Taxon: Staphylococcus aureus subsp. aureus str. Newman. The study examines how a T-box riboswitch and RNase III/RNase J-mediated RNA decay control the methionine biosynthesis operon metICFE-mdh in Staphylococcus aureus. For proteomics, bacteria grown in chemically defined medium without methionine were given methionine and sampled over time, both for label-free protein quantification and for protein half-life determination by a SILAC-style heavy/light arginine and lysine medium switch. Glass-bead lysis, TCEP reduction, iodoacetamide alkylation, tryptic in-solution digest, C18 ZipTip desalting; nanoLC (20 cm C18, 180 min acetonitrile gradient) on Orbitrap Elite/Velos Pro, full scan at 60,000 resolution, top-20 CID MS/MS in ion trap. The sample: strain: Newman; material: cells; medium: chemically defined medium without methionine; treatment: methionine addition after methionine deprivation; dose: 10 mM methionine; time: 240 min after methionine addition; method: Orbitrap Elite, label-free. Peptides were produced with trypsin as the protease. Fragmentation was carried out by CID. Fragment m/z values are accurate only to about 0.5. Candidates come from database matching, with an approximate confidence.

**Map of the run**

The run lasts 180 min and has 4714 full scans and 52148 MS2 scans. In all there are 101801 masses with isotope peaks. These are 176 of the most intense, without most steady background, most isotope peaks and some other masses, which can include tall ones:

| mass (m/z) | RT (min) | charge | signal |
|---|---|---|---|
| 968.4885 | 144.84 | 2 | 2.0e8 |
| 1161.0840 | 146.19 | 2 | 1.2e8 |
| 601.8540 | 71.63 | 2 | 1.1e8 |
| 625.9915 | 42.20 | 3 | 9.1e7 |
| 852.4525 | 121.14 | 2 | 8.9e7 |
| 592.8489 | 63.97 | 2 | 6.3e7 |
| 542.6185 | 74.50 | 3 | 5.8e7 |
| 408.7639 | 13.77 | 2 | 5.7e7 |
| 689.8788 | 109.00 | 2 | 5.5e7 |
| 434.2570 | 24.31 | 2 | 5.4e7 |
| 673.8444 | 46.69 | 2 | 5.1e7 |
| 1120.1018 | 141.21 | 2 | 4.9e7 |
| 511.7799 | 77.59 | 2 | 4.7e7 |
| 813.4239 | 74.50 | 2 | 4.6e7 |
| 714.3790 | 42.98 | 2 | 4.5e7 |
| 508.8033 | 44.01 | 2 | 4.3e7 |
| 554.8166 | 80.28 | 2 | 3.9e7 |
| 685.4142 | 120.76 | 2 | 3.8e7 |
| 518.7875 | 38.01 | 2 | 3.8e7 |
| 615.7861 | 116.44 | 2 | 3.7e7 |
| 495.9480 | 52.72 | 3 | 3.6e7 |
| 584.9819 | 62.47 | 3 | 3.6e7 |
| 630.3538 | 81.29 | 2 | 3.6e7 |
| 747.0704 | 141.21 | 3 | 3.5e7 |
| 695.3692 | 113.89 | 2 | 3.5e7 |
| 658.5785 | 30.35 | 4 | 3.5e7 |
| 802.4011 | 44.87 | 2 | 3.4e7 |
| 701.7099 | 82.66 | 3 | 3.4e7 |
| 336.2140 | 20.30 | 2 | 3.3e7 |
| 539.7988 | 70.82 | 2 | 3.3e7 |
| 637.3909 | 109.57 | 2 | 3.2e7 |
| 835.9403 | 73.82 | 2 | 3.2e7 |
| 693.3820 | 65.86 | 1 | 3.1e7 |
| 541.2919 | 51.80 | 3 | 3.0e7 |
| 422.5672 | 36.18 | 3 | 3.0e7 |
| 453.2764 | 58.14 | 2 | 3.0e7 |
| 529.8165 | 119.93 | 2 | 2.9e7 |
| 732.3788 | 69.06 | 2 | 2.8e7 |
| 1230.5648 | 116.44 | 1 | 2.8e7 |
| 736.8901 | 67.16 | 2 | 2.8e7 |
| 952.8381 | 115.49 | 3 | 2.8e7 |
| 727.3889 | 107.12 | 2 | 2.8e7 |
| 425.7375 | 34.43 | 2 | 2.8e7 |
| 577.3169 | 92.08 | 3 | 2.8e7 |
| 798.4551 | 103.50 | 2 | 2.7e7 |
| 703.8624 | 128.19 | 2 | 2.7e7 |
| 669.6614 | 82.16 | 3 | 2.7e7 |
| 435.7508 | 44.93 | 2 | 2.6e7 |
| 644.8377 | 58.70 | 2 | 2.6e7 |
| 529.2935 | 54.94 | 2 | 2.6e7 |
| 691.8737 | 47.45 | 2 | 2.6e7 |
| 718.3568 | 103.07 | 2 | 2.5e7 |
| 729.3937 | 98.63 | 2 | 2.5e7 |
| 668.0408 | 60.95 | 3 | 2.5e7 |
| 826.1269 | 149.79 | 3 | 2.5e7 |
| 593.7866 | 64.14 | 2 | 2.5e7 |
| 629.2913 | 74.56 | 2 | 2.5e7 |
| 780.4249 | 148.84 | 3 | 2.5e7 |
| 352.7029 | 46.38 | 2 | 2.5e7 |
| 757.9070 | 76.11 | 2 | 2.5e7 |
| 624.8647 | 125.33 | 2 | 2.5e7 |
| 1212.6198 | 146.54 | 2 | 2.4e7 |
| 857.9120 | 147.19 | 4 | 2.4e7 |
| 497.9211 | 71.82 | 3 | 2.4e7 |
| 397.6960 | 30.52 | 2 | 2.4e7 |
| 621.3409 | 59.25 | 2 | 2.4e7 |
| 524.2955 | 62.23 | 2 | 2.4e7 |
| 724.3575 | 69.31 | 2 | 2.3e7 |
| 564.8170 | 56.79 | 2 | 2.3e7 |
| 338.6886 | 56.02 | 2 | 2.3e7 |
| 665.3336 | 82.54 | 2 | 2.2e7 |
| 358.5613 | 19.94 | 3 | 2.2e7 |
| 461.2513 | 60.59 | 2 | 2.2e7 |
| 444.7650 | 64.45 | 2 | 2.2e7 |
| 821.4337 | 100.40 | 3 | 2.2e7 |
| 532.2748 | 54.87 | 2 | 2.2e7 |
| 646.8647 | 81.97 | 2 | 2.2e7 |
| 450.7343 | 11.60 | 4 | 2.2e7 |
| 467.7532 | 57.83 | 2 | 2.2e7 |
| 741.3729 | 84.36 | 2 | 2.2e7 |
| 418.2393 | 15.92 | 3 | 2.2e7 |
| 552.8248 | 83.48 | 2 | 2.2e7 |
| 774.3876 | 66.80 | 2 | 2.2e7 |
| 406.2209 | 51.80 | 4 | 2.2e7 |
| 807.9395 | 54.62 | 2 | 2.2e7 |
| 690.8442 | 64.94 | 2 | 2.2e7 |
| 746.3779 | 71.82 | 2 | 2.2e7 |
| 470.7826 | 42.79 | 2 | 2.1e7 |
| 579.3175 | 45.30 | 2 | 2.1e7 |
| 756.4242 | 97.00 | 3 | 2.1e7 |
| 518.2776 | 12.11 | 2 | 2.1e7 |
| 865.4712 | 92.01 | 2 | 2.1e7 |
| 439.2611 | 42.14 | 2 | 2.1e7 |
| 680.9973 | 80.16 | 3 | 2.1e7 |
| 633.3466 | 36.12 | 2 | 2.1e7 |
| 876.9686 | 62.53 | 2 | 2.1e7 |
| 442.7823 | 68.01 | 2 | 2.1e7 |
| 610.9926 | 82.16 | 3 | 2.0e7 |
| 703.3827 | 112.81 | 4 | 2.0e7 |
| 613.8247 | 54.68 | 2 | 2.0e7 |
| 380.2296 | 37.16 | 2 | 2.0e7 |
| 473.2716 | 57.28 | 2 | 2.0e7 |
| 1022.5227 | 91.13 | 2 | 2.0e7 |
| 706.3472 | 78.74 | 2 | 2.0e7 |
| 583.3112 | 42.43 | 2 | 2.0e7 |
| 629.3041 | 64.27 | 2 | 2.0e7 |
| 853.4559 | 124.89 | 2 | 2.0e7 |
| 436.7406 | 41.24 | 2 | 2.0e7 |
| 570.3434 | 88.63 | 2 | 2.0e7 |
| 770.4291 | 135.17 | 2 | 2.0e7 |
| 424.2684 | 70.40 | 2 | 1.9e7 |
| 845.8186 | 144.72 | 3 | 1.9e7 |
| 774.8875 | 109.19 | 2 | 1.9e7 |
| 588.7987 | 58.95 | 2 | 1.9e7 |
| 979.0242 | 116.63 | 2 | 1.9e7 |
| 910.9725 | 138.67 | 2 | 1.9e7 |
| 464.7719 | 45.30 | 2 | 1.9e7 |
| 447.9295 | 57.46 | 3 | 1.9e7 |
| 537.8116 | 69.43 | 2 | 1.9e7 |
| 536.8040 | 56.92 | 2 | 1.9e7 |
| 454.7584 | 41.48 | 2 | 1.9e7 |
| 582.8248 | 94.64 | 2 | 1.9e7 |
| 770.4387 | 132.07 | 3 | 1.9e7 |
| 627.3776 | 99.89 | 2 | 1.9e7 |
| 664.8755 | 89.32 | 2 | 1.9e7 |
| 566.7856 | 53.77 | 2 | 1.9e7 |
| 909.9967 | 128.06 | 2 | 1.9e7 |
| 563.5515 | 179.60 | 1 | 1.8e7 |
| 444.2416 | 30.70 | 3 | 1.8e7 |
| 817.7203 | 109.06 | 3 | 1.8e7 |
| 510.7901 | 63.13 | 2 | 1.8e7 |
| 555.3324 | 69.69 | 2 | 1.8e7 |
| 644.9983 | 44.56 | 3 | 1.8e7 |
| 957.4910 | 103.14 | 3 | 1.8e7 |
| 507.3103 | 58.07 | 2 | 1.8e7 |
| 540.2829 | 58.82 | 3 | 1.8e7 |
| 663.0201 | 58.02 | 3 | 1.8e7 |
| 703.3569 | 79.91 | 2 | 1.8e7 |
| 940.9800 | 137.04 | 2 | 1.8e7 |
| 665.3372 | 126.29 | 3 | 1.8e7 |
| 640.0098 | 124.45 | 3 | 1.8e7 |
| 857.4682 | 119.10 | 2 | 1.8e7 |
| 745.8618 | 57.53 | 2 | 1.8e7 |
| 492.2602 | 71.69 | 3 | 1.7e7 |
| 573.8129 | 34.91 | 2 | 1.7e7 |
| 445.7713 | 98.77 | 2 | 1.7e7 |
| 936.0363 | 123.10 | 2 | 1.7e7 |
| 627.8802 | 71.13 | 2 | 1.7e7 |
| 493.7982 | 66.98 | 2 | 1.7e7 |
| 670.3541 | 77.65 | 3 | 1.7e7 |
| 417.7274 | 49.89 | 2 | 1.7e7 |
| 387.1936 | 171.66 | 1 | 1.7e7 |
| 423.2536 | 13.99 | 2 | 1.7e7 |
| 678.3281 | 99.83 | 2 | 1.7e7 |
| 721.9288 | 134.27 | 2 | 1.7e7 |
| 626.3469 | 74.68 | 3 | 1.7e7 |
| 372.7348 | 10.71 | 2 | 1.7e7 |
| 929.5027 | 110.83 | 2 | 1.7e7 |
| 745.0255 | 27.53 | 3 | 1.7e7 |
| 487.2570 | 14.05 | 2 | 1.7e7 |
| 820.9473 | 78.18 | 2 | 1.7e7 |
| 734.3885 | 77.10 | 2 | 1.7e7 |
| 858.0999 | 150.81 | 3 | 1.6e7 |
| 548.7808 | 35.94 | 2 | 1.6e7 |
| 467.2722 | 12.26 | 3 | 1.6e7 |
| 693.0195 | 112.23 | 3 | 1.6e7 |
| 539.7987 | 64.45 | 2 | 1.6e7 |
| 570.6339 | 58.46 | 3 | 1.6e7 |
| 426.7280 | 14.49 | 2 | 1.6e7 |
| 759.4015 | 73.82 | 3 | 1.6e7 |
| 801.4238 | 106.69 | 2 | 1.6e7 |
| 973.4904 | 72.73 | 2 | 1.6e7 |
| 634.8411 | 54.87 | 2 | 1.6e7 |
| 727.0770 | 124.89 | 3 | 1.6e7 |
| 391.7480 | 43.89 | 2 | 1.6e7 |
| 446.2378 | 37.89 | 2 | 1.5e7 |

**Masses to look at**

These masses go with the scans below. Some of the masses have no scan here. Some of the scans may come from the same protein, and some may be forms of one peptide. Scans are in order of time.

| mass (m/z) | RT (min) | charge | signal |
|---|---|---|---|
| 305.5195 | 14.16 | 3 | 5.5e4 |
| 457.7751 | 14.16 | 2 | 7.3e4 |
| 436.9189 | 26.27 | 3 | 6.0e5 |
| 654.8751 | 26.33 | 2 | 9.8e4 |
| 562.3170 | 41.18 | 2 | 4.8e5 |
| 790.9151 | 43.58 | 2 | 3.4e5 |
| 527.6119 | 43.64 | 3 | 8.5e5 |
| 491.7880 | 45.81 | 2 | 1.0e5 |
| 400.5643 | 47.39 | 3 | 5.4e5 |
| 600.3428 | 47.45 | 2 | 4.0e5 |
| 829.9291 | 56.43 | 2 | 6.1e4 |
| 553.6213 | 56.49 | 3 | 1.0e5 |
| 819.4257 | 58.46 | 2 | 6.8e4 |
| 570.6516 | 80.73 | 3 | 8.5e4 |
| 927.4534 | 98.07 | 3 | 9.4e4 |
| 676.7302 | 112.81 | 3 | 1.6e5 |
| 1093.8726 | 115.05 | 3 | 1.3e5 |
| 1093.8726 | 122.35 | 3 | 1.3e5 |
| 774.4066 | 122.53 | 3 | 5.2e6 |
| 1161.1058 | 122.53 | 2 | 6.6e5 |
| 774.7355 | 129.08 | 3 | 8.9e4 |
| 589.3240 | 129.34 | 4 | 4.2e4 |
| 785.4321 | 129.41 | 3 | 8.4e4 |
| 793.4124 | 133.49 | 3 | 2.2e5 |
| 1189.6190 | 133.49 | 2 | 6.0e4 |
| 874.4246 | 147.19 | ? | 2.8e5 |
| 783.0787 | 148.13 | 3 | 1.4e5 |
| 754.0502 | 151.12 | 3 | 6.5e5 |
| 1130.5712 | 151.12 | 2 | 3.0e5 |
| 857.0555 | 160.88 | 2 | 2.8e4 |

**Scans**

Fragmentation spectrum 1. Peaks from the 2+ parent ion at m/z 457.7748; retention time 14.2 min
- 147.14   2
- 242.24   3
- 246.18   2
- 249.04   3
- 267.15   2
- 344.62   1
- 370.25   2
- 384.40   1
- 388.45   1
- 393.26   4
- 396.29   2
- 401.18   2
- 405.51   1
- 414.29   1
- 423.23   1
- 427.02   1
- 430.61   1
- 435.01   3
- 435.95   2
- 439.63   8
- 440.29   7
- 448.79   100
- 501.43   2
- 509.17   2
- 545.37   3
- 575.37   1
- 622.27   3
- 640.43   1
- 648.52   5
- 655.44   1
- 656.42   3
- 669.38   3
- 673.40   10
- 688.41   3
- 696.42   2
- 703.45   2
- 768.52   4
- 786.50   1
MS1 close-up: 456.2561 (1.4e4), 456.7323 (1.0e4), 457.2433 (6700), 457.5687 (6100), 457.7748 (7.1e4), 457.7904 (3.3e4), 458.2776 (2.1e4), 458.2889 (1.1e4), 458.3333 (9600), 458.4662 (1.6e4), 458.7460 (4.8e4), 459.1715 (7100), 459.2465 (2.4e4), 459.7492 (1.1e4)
Leading candidate: EHFILKK [99%]
Fragment annotation: 147.14 y1; 249.04 b2-H2O; 393.26 y6++; 448.79 precursor-H2O++; 501.43 y4; 640.43 b5; 648.52 y5

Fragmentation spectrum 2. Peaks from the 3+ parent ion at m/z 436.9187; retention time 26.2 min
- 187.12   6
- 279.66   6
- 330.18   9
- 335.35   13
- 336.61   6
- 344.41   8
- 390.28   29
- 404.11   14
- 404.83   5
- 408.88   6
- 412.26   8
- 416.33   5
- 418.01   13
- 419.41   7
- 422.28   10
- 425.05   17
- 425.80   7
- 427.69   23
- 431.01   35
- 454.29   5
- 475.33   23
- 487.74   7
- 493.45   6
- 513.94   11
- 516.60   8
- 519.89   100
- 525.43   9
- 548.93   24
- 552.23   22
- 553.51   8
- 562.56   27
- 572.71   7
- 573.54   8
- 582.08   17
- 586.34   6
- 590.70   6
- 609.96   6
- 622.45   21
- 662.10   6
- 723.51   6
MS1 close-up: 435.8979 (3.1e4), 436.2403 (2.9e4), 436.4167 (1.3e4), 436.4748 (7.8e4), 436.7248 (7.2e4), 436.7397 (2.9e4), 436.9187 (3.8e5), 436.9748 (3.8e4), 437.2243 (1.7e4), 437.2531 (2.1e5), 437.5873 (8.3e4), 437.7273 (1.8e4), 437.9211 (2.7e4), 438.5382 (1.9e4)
Leading candidate: GKRPFTFTNLK [99%]
Fragment annotation: 335.35 b6-H2O++; 344.41 b6++; 418.01 b7++ or y10+++; 422.28 b4-NH3; 431.01 precursor-H2O+++; 475.33 y4; 525.43 b9++; 553.51 y9-H2O++; 562.56 y9++; 582.08 b10++; 586.34 b5; 622.45 y5; 723.51 y6

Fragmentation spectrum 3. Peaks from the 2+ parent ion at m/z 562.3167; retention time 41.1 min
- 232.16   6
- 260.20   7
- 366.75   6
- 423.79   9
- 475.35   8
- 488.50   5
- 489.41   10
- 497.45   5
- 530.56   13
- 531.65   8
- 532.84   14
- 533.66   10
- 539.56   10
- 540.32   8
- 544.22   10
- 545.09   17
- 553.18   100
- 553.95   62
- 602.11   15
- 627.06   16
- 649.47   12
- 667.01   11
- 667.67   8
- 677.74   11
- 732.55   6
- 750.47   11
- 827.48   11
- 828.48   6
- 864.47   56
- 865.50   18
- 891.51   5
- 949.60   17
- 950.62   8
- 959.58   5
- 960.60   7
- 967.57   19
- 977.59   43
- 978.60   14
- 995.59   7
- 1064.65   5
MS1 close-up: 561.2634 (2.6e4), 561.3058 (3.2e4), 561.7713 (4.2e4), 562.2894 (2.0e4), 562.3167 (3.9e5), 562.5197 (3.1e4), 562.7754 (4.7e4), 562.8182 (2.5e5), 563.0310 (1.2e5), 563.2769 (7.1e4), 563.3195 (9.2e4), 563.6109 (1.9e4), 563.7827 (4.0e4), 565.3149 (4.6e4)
Leading candidate: RPFTFTNLK [98%]
Fragment annotation: 260.20 y2; 475.35 y4; 489.41 b8++; 553.18 precursor-H2O++; 649.47 b5; 732.55 b6-H2O; 750.47 b6; 864.47 b7; 865.50 b7 isotope; 949.60 y8-H2O or a8; 959.58 b8-H2O; 960.60 b8-NH3; 967.57 y8; 977.59 b8; 978.60 b8 isotope

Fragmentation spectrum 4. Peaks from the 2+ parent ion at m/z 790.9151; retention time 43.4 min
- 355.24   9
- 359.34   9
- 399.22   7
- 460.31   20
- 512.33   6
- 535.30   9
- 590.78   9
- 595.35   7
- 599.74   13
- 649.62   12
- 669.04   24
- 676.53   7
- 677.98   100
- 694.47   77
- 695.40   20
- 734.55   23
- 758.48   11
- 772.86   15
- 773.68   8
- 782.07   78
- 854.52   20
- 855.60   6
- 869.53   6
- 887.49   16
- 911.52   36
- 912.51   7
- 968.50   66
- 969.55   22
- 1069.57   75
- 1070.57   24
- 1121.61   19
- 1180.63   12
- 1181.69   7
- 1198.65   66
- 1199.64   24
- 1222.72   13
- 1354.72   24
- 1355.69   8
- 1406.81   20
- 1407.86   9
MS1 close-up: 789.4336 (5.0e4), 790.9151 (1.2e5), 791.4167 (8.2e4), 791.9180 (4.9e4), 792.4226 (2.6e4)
Leading candidate: IIGVETGGC[+57.0215]PHTAIR [99%]
Fragment annotation: 355.24 a4; 359.34 y3; 460.31 y4; 512.33 b5; 535.30 y10++; 595.35 b6-H2O; 599.74 y11++; 649.62 y12++; 669.04 y13-H2O++; 676.53 y6-H2O; 677.98 y13++; 694.47 y6; 695.40 y6 isotope; 734.55 y14++; 782.07 precursor-H2O++; 854.52 y7; 855.60 y7 isotope; 869.53 b9-H2O; 887.49 b9; 911.52 y8; 912.51 y8 isotope; 968.50 y9; 969.55 y9 isotope; 1069.57 y10; 1070.57 y10 isotope; 1121.61 b11; 1180.63 y11-H2O; 1198.65 y11; 1199.64 y11 isotope; 1222.72 b12; 1354.72 y13; 1355.69 y13 isotope; 1406.81 b14; 1407.86 b14 isotope

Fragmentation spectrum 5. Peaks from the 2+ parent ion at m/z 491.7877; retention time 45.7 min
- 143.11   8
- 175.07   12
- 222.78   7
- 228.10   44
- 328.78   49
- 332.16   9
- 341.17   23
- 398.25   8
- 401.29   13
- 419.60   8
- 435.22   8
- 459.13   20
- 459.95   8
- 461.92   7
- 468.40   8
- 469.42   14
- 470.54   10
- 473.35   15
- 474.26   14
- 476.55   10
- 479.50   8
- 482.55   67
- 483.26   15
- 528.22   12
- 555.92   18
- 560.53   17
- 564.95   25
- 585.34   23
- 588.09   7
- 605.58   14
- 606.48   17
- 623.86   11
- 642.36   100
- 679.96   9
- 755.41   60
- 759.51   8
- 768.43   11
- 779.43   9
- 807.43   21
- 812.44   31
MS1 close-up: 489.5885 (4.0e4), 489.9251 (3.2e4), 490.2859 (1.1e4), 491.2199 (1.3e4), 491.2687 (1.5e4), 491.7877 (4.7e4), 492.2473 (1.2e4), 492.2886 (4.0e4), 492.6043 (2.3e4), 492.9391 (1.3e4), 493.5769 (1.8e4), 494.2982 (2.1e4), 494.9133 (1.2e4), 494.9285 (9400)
Leading candidate: [+57.0215]-IGIGGPVGAGK [60%]
Fragment annotation: 143.11 a1; 228.10 b2; 332.16 y4; 341.17 b3; 398.25 b4; 482.55 precursor-H2O++; 528.22 y6; 585.34 y7; 642.36 y8; 755.41 y9; 779.43 b9; 812.44 y10

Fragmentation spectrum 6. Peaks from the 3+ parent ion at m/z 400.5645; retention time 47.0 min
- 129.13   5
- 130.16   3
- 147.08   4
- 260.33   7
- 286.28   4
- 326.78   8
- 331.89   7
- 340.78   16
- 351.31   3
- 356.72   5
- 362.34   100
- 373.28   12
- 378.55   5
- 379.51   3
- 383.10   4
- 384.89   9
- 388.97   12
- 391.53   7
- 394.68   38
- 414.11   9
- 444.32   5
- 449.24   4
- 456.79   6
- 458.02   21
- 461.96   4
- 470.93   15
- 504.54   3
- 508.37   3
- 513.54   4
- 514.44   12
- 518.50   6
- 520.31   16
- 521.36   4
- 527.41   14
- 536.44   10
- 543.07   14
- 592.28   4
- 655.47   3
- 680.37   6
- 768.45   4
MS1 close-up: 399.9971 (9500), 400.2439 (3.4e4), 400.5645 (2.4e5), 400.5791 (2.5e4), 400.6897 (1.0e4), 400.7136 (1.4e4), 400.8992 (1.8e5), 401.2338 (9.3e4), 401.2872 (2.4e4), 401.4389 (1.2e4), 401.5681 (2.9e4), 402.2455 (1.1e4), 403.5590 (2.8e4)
Leading candidate: DGIKEHFILK [99%]
Fragment annotation: 129.13 y1-H2O; 147.08 y1; 260.33 y2; 286.28 b3; 340.78 b6++; 362.34 y9+++; 373.28 y3; 384.89 y6-H2O++; 394.68 precursor-H2O+++; 414.11 b4 or b7++; 458.02 y7++; 470.93 b8++; 514.44 y8++; 520.31 y4; 521.36 y4 isotope; 527.41 b9++; 543.07 y9++ or b5; 680.37 b6; 768.45 y6-H2O

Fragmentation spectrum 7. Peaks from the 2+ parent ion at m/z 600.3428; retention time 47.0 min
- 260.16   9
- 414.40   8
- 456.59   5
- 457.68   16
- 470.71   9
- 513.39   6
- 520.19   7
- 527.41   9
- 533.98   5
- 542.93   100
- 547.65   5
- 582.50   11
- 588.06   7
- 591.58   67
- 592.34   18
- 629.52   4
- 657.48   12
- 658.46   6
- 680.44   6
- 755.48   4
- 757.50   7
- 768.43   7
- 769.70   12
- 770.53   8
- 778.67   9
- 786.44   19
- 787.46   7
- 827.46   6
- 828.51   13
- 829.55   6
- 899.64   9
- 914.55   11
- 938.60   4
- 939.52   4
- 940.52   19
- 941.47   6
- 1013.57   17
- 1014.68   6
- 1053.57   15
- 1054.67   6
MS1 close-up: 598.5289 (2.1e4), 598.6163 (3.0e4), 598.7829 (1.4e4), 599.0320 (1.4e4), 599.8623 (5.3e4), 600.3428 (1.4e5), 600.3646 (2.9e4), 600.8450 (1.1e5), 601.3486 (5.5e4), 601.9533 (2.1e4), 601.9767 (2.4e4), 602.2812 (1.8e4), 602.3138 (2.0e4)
The same neutral mass as scan 6, at another charge and at about the same time. The peaks in common include scan 6's b6, b8++, b9++, y2 and y7++.
Leading candidate: DGIKEHFILK [99%]
Fragment annotation: 260.16 y2; 414.40 b7++ or b4; 457.68 y7++; 470.71 b8++; 527.41 b9++; 542.93 y9++; 591.58 precursor-H2O++; 657.48 y5; 658.46 y5 isotope; 680.44 b6; 768.43 y6-H2O; 786.44 y6; 787.46 y6 isotope; 827.46 b7; 914.55 y7; 940.52 b8; 941.47 b8 isotope; 1053.57 b9; 1054.67 b9 isotope

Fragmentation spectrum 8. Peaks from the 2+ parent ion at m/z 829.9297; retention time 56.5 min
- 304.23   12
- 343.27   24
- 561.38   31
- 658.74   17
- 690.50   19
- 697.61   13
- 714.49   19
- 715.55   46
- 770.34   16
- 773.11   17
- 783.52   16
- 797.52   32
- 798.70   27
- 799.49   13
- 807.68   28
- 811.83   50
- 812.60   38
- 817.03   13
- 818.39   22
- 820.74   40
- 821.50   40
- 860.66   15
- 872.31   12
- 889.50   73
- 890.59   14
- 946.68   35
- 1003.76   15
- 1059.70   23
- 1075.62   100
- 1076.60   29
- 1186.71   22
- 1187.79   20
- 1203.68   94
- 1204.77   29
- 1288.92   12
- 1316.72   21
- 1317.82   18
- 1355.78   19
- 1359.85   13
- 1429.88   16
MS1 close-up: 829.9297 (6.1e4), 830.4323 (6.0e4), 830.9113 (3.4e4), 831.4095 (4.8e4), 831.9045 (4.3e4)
Leading candidate: TQLIQWAQEKEER [99%]
Fragment annotation: 304.23 y2; 343.27 b3; 561.38 y4; 690.50 y5; 715.55 y11++; 818.39 y6; 820.74 precursor-H2O++; 889.50 y7; 890.59 y7 isotope; 1075.62 y8; 1076.60 y8 isotope; 1186.71 y9-NH3; 1187.79 y9-NH3 isotope; 1203.68 y9; 1204.77 y9 isotope; 1316.72 y10; 1317.82 y10 isotope; 1355.78 b11; 1429.88 y11

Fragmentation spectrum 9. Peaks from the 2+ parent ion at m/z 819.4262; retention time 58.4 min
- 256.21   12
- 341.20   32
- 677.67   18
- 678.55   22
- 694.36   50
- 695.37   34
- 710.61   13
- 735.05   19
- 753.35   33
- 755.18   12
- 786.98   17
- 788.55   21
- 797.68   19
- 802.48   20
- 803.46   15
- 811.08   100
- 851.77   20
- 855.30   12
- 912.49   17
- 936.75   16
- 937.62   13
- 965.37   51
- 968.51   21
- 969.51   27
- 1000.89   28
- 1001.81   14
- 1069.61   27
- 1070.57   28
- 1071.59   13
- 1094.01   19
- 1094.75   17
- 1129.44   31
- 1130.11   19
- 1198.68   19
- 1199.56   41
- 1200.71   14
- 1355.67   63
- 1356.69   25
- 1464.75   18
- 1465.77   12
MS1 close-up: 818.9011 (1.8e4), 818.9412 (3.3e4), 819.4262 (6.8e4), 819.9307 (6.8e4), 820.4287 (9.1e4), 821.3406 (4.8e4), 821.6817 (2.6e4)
Leading candidate: [+57.0215]-IIGVETGGC[+57.0215]PHTAIR [35%]
Fragment annotation: 256.21 a2; 341.20 b3; 694.36 y6; 968.51 y9; 1069.61 y10; 1198.68 y11

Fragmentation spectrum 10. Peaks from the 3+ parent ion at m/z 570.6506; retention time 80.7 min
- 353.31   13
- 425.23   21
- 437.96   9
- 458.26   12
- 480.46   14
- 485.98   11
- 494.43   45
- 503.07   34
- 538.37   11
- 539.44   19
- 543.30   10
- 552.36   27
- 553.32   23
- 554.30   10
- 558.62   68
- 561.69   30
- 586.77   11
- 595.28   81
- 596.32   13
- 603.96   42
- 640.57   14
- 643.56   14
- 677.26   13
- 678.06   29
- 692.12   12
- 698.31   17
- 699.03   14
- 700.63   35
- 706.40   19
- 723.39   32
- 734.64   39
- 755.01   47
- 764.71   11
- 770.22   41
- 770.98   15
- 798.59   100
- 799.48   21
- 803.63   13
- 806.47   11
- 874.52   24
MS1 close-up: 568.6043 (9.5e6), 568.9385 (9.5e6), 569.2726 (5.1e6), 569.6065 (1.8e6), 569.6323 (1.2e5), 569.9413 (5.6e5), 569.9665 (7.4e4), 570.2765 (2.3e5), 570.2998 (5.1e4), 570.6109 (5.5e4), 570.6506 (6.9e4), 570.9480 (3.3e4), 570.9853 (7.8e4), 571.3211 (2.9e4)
Leading candidate: YFGKPIPAIQGLYSR [99%]
Fragment annotation: 425.23 y3; 437.96 b8++; 494.43 b9++; 503.07 y9++; 538.37 y4; 558.62 b10++; 586.77 b11++; 595.28 y5; 596.32 y5 isotope; 643.56 b12++; 700.63 y13++; 706.40 b6; 723.39 y6; 874.52 b8

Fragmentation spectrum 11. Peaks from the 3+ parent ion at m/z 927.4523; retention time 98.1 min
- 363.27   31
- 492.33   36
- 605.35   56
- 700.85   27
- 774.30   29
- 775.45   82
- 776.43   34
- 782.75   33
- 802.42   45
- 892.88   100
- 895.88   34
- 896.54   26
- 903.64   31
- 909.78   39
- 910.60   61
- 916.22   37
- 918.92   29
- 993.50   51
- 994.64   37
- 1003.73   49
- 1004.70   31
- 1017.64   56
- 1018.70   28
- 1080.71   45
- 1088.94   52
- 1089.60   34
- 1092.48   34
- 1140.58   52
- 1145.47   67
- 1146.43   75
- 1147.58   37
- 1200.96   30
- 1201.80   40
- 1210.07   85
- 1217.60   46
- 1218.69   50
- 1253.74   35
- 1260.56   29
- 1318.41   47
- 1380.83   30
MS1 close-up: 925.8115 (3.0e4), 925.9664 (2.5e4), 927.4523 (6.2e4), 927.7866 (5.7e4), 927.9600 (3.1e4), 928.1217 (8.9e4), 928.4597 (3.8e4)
Leading candidate: KLNEINSDIQNMYAENQGLLETDK [45%]; alternatively KINEINSDIQNMYAENQGLLETDK [45%]
Fragment annotation for the leading candidate: 363.27 y3; 492.33 y4; 605.35 y5; 700.85 b12++; 774.30 b13-NH3++; 775.45 y7; 776.43 y7 isotope; 782.75 b13++; 896.54 b8-H2O; 903.64 y8; 1003.73 b17++; 1017.64 y9; 1018.70 y9 isotope; 1088.94 b19++; 1092.48 y19++; 1145.47 b20++; 1146.43 y10; 1147.58 y10 isotope; 1200.96 b21-H2O++ or b21-NH3++; 1210.07 b21++; 1217.60 y11; 1260.56 b22++; 1380.83 y12

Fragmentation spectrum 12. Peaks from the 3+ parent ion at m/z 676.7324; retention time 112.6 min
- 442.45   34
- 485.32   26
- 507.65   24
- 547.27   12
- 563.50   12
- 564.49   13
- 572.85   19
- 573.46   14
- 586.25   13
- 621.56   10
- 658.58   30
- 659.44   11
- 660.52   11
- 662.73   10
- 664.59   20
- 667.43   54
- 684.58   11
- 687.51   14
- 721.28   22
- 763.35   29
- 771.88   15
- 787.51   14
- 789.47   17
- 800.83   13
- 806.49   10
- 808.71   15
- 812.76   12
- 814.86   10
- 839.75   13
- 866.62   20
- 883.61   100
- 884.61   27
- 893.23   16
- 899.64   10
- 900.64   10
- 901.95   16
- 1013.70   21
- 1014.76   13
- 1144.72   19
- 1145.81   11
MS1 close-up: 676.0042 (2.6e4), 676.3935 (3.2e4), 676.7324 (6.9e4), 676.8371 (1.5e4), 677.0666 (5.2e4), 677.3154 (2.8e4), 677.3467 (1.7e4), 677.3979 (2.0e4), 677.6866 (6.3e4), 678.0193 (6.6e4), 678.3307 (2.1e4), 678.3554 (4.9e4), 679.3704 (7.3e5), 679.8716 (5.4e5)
Leading candidate: KLNLNAVIFMPVTTPLQK at M+1 [90%]
Fragment annotation: 442.45 y8++; 485.32 y4; 507.65 b9++ or y9++; 621.56 b11++; 687.51 y6; 866.62 b8; 883.61 y8; 884.61 y8 isotope; 1013.70 b9; 1014.76 b9 isotope; 1144.72 b10; 1145.81 b10 isotope

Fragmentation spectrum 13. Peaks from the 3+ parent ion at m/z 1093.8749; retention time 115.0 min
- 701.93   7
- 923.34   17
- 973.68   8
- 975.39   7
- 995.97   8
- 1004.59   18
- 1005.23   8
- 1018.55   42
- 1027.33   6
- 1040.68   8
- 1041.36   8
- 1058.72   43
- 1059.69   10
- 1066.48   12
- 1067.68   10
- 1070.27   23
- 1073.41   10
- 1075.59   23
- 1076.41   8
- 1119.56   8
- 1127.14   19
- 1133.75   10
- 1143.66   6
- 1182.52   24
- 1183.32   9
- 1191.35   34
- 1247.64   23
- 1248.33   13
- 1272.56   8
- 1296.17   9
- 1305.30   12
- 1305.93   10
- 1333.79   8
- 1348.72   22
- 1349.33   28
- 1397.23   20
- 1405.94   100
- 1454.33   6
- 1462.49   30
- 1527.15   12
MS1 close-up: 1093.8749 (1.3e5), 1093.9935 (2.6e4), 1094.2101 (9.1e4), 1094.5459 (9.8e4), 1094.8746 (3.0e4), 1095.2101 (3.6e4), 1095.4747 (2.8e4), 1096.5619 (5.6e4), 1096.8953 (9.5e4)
Leading candidate: LNEINSDIQNMYAENQGLLETDK[+57.0215]TIIDK [15%]; alternatively LNEINSDIQNMYAENQGLLETDKTIID[+57.0215]K [5%]; alternatively LNEINSDIQNMYAENQGLLETD[+57.0215]KTIIDK [5%]; alternatively LNEINSDIQNMYAENQGLLE[+57.0215]TDKTIIDK [5%]
Fragment annotation for the leading candidate: 701.93 y12++; 923.34 y16++; 973.68 y8-NH3; 975.39 y25+++; 1004.59 y17++; 1018.55 y26+++; 1027.33 b9; 1070.27 y18++; 1119.56 y9; 1127.14 y19++; 1191.35 y20++; 1247.64 y21++; 1272.56 b11; 1296.17 y22-H2O++; 1305.30 y22++; 1348.72 y23++; 1405.94 y24++; 1462.49 y25++; 1527.15 y26++

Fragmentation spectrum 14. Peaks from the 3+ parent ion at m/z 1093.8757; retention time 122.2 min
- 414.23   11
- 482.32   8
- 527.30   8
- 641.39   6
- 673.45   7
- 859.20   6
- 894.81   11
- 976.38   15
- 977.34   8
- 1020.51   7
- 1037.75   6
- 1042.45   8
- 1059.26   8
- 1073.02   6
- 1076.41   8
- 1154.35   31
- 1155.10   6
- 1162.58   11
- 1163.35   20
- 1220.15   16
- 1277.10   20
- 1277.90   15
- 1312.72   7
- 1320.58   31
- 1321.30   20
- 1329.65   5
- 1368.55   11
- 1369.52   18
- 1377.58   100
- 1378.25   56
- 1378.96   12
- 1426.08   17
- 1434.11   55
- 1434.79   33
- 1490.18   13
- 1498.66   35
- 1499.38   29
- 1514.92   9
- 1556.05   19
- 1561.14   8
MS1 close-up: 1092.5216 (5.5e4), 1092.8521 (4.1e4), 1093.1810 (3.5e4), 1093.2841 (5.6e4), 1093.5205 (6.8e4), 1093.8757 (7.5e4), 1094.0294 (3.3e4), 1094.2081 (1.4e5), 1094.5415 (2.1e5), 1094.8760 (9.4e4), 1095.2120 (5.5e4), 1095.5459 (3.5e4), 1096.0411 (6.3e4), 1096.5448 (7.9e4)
Leading candidate: [+57.0215]-LNEINSDIQNMYAENQGLLETDKTIIDK [30%]
Fragment annotation: 414.23 b3; 527.30 b4; 641.39 b5; 673.45 y12++; 859.20 y15++; 894.81 y16++ or b15-H2O++; 976.38 y17++; 1162.58 y20++; 1277.10 y22++; 1312.72 b11-NH3; 1320.58 y23++; 1329.65 b11; 1368.55 y24-H2O++ or y24-NH3++; 1377.58 y24++; 1434.11 y25++; 1498.66 y26++

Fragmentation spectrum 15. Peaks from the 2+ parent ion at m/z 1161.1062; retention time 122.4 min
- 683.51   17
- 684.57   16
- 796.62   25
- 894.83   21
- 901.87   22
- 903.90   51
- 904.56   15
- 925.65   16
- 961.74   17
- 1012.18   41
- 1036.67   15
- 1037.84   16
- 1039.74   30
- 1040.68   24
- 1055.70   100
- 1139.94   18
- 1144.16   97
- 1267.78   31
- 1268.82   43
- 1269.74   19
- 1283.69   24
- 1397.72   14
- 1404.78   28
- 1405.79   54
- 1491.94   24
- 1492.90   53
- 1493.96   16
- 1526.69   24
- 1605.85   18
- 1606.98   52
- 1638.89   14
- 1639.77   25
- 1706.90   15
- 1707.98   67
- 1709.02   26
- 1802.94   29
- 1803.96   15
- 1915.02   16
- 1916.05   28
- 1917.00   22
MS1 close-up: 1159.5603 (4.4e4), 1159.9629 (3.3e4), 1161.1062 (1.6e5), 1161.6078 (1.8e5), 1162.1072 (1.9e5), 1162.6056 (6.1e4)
Leading candidate: VLSTDVTNSHDINELYLFLK [99%]
Fragment annotation: 683.51 y5; 796.62 y6; 901.87 b16++; 903.90 y15++; 925.65 y7; 1036.67 b10-H2O; 1039.74 y8; 1040.68 y8 isotope; 1267.78 y10; 1404.78 y11; 1491.94 y12; 1605.85 y13; 1638.89 b15; 1706.90 y14; 1915.02 b17

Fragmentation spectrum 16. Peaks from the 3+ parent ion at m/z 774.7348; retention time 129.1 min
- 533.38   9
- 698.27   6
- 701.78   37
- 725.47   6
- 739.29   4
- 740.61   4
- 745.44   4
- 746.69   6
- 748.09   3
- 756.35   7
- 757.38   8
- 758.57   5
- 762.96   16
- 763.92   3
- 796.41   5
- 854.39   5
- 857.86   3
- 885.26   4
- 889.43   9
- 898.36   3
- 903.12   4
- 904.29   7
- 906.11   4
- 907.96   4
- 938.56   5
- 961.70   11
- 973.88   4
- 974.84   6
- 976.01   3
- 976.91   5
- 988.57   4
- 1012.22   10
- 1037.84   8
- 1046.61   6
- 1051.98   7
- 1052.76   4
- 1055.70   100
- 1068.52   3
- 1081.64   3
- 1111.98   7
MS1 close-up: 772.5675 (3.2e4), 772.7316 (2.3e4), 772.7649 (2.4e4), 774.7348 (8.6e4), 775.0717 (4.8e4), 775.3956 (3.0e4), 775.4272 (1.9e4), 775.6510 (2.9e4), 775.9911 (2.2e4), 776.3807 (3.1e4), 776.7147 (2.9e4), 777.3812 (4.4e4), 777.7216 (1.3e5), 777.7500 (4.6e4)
Leading candidate: VLSTDVTNSHDIN[+0.9840]ELYLFLK [70%]
Fragment annotation: 796.41 y6; 854.39 y14++; 889.43 a9; 961.70 y16++; 1012.22 y17++; 1055.70 y18++

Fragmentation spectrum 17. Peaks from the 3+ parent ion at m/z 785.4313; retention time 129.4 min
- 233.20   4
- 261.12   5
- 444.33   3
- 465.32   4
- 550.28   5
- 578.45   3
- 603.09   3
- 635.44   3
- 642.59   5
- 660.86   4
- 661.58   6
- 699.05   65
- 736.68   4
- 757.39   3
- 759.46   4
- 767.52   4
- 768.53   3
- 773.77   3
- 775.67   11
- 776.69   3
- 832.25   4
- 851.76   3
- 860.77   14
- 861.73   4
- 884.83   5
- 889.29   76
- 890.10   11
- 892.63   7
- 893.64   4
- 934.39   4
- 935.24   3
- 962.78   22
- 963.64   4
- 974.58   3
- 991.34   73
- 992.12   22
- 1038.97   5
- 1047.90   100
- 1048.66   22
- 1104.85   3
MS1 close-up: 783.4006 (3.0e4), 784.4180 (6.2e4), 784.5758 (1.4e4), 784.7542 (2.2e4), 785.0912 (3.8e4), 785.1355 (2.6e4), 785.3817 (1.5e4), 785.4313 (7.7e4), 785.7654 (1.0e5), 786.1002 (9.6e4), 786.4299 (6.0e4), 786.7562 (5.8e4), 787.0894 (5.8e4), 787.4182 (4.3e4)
Leading candidate: FILGFGGIDDDALKPHVDALIK [99%]
Fragment annotation: 233.20 a2; 261.12 b2; 444.33 y4; 578.45 b5; 603.09 y11++; 635.44 b6; 699.05 y20+++ or b20+++; 775.67 y14++; 832.25 y15++; 860.77 y16++; 889.29 y17++; 962.78 y18++; 991.34 y19++ or b19++; 1047.90 y20++ or b20++

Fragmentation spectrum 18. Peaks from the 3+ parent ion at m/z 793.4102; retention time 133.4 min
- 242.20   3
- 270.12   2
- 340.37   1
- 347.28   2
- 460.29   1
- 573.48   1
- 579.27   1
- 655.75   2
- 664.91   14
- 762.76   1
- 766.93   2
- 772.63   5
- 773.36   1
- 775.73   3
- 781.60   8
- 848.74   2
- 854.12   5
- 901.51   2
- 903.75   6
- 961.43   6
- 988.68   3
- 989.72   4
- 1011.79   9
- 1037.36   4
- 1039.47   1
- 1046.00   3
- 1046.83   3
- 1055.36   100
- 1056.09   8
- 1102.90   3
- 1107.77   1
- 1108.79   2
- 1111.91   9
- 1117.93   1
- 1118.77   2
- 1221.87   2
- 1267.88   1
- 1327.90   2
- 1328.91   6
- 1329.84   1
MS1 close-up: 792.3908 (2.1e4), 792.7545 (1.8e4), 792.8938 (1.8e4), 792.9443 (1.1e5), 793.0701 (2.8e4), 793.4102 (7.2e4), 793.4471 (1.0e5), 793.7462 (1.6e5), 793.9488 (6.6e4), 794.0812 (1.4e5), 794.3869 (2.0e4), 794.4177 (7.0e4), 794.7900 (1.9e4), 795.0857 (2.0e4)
Leading candidate: [+57.0215]-VLSTDVTNSHDINELYLFLK [35%]
Fragment annotation: 854.12 y14++; 903.75 y15++; 961.43 y16++; 1011.79 y17++; 1046.00 y18-H2O++; 1055.36 y18++; 1111.91 y19++

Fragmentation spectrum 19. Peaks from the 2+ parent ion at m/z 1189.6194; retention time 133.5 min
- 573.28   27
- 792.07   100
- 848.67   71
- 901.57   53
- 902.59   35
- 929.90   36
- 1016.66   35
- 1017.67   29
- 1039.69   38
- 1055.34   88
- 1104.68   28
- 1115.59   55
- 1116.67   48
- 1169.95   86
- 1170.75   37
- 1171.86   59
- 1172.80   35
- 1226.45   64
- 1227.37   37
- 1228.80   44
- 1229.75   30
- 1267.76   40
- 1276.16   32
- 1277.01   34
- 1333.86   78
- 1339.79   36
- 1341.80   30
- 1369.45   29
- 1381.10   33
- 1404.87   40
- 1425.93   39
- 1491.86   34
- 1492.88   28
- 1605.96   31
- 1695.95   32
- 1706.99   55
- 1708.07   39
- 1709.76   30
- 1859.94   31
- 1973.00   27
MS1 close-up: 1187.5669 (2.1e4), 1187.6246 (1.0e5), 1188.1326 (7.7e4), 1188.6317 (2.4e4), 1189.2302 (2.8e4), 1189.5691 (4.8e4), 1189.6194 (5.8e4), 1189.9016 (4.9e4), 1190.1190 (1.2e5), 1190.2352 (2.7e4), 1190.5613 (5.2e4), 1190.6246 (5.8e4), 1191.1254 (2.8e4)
Compared with scan 15, the neutral mass is about 57.03 Da heavier. The peaks in common include scan 15's y8, y10, y11, y12, y13 and y14. Shifted by that mass: scan 15's b15 to 1695.95.
Leading candidate: [+57.0215]-VLSTDVTNSHDINELYLFLK [65%]
Fragment annotation: 573.28 b5; 792.07 b14++; 848.67 b15++; 1039.69 y8; 1055.34 y18++; 1267.76 y10; 1339.79 b12; 1404.87 y11; 1491.86 y12; 1492.88 y12 isotope; 1605.96 y13; 1695.95 b15; 1706.99 y14; 1708.07 y14 isotope

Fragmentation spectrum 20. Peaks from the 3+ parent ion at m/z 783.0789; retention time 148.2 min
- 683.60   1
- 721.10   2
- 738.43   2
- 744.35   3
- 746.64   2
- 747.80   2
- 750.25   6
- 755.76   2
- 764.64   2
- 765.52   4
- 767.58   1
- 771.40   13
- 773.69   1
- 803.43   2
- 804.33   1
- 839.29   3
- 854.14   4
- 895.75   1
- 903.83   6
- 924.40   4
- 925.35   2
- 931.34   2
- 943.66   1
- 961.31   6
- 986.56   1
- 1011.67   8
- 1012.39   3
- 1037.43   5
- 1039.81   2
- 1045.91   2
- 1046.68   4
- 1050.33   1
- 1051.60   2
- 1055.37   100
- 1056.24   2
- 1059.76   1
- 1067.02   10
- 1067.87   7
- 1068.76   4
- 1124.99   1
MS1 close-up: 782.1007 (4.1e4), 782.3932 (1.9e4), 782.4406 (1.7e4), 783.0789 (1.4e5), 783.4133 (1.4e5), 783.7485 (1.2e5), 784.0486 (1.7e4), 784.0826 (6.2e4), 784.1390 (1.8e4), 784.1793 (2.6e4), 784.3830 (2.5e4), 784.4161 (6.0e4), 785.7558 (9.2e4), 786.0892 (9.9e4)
Leading candidate: [+26.0157]-VLSTDVTNSHDINELYLFLK [80%]
Fragment annotation: 854.14 y14++; 1011.67 y17++; 1055.37 y18++

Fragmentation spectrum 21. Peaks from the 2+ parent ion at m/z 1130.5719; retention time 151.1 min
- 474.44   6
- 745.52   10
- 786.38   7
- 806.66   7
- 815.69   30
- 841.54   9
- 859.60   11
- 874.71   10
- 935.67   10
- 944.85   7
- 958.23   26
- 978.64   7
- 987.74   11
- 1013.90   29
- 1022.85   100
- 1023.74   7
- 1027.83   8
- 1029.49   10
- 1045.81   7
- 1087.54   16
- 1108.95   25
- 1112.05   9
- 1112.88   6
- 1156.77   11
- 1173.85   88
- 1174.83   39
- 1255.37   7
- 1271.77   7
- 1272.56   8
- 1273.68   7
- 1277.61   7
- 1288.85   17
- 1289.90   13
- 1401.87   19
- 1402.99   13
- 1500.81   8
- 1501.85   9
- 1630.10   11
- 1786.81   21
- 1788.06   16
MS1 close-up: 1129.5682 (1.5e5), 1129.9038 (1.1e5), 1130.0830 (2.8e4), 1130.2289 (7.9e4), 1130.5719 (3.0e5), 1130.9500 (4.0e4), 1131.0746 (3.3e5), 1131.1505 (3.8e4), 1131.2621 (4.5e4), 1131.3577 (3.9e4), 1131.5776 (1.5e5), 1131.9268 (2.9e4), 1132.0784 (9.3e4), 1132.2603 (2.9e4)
Leading candidate: TDEGLDEVIDWIERDTLLK [99%]
Fragment annotation: 474.44 y4; 745.52 y6; 806.66 y13-H2O++; 815.69 y13++; 841.54 b8-H2O; 859.60 b8; 874.71 y7; 958.23 y16++; 987.74 y8; 1013.90 y17-H2O++; 1022.85 y17++; 1087.54 b10; 1156.77 y9-NH3; 1173.85 y9; 1174.83 y9 isotope; 1271.77 y10-NH3; 1288.85 y10; 1289.90 y10 isotope; 1401.87 y11; 1402.99 y11 isotope; 1500.81 y12; 1630.10 y13; 1786.81 b15

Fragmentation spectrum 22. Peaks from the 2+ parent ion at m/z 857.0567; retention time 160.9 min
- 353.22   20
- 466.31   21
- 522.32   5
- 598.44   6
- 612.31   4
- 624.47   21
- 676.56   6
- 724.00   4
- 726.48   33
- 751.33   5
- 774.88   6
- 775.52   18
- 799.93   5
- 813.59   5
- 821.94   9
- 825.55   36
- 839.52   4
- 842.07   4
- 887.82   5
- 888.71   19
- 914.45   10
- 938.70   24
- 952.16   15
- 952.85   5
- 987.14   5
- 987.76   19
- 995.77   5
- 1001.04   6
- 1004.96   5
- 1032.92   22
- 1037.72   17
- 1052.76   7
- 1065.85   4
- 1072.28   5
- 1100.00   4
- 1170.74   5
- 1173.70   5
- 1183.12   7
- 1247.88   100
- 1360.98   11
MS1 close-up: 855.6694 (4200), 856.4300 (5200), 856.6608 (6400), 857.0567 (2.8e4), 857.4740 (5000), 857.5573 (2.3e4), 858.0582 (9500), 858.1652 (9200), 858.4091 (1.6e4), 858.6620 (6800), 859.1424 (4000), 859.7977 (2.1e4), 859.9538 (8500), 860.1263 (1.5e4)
Leading candidate: unknown

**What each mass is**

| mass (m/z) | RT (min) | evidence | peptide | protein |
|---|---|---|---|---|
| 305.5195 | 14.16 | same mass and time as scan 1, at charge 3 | EHFILKK | Uncharacterized protein (A0A0H3KIY0) |
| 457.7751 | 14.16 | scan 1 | EHFILKK | Uncharacterized protein (A0A0H3KIY0) |
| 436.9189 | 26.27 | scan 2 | GKRPFTFTNLK | ureG |
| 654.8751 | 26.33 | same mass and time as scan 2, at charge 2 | GKRPFTFTNLK | ureG |
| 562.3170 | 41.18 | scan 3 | RPFTFTNLK | ureG |
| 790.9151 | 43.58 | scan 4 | IIGVETGGC[+57.0215]PHTAIR | ureG |
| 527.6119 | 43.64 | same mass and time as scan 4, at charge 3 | IIGVETGGC[+57.0215]PHTAIR | ureG |
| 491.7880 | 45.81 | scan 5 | [+57.0215]-IGIGGPVGAGK (uncertain) | ureG, if the peptide is right |
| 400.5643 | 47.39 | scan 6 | DGIKEHFILK | Uncharacterized protein (A0A0H3KIY0) |
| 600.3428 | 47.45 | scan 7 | DGIKEHFILK | Uncharacterized protein (A0A0H3KIY0) |
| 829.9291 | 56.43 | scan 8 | TQLIQWAQEKEER | GntR family regulatory protein (A0A0H3K6F2) |
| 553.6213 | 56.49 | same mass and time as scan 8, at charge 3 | TQLIQWAQEKEER | GntR family regulatory protein (A0A0H3K6F2) |
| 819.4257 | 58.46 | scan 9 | [+57.0215]-IIGVETGGC[+57.0215]PHTAIR (only a guess) | ureG, if the peptide is right |
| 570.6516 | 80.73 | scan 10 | YFGKPIPAIQGLYSR | GntR family regulatory protein (A0A0H3K6F2) |
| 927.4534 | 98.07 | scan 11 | KLNEINSDIQNMYAENQGLLETDK (I or L uncertain) | Uncharacterized protein (A0A0H3KIY0) |
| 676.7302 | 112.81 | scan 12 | KLNLNAVIFMPVTTPLQK at M+1 | ilvA |
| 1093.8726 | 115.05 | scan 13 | LNEINSDIQNMYAENQGLLETDK[+57.0215]TIIDK (only a guess) | Uncharacterized protein (A0A0H3KIY0), if the peptide is right |
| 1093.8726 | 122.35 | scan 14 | [+57.0215]-LNEINSDIQNMYAENQGLLETDKTIIDK (only a guess) | Uncharacterized protein (A0A0H3KIY0), if the peptide is right |
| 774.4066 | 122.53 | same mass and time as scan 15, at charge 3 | VLSTDVTNSHDINELYLFLK | Uncharacterized protein (A0A0H3KIY0) |
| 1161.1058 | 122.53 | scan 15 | VLSTDVTNSHDINELYLFLK | Uncharacterized protein (A0A0H3KIY0) |
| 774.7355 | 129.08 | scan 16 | VLSTDVTNSHDIN[+0.9840]ELYLFLK (uncertain) | Uncharacterized protein (A0A0H3KIY0), if the peptide is right |
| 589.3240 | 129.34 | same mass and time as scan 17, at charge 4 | FILGFGGIDDDALKPHVDALIK | GntR family regulatory protein (A0A0H3K6F2) |
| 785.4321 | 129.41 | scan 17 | FILGFGGIDDDALKPHVDALIK | GntR family regulatory protein (A0A0H3K6F2) |
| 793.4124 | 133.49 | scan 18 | [+57.0215]-VLSTDVTNSHDINELYLFLK (only a guess) | Uncharacterized protein (A0A0H3KIY0), if the peptide is right |
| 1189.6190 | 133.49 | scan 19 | [+57.0215]-VLSTDVTNSHDINELYLFLK (uncertain) | Uncharacterized protein (A0A0H3KIY0), if the peptide is right |
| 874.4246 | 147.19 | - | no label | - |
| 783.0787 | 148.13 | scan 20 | [+26.0157]-VLSTDVTNSHDINELYLFLK (uncertain) | Uncharacterized protein (A0A0H3KIY0), if the peptide is right |
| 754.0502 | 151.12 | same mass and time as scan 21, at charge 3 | TDEGLDEVIDWIERDTLLK | ureG |
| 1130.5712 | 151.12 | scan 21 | TDEGLDEVIDWIERDTLLK | ureG |
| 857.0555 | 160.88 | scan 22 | no label | - |

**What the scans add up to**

- Scans 1, 6, 7, 11 and 15: 4 peptides of Uncharacterized protein (NWMN_2444, A0A0H3KIY0). These scans cover residues 13-23, 30-53 and 59-78 of its 85 residues. Scans 13, 14, 16, 18, 19 and 20 may belong here too.
- Scans 2, 3, 4 and 21: 4 peptides of Urease accessory protein UreG (ureG, A6QJD3). These scans cover residues 61-75 and 172-201 of its 204 residues. Scans 5 and 9 may belong here too.
- Scans 8, 10 and 17: 3 peptides of GntR family regulatory protein (NWMN_0480, A0A0H3K6F2). These scans cover residues 253-265, 278-292 and 434-455 of its 460 residues.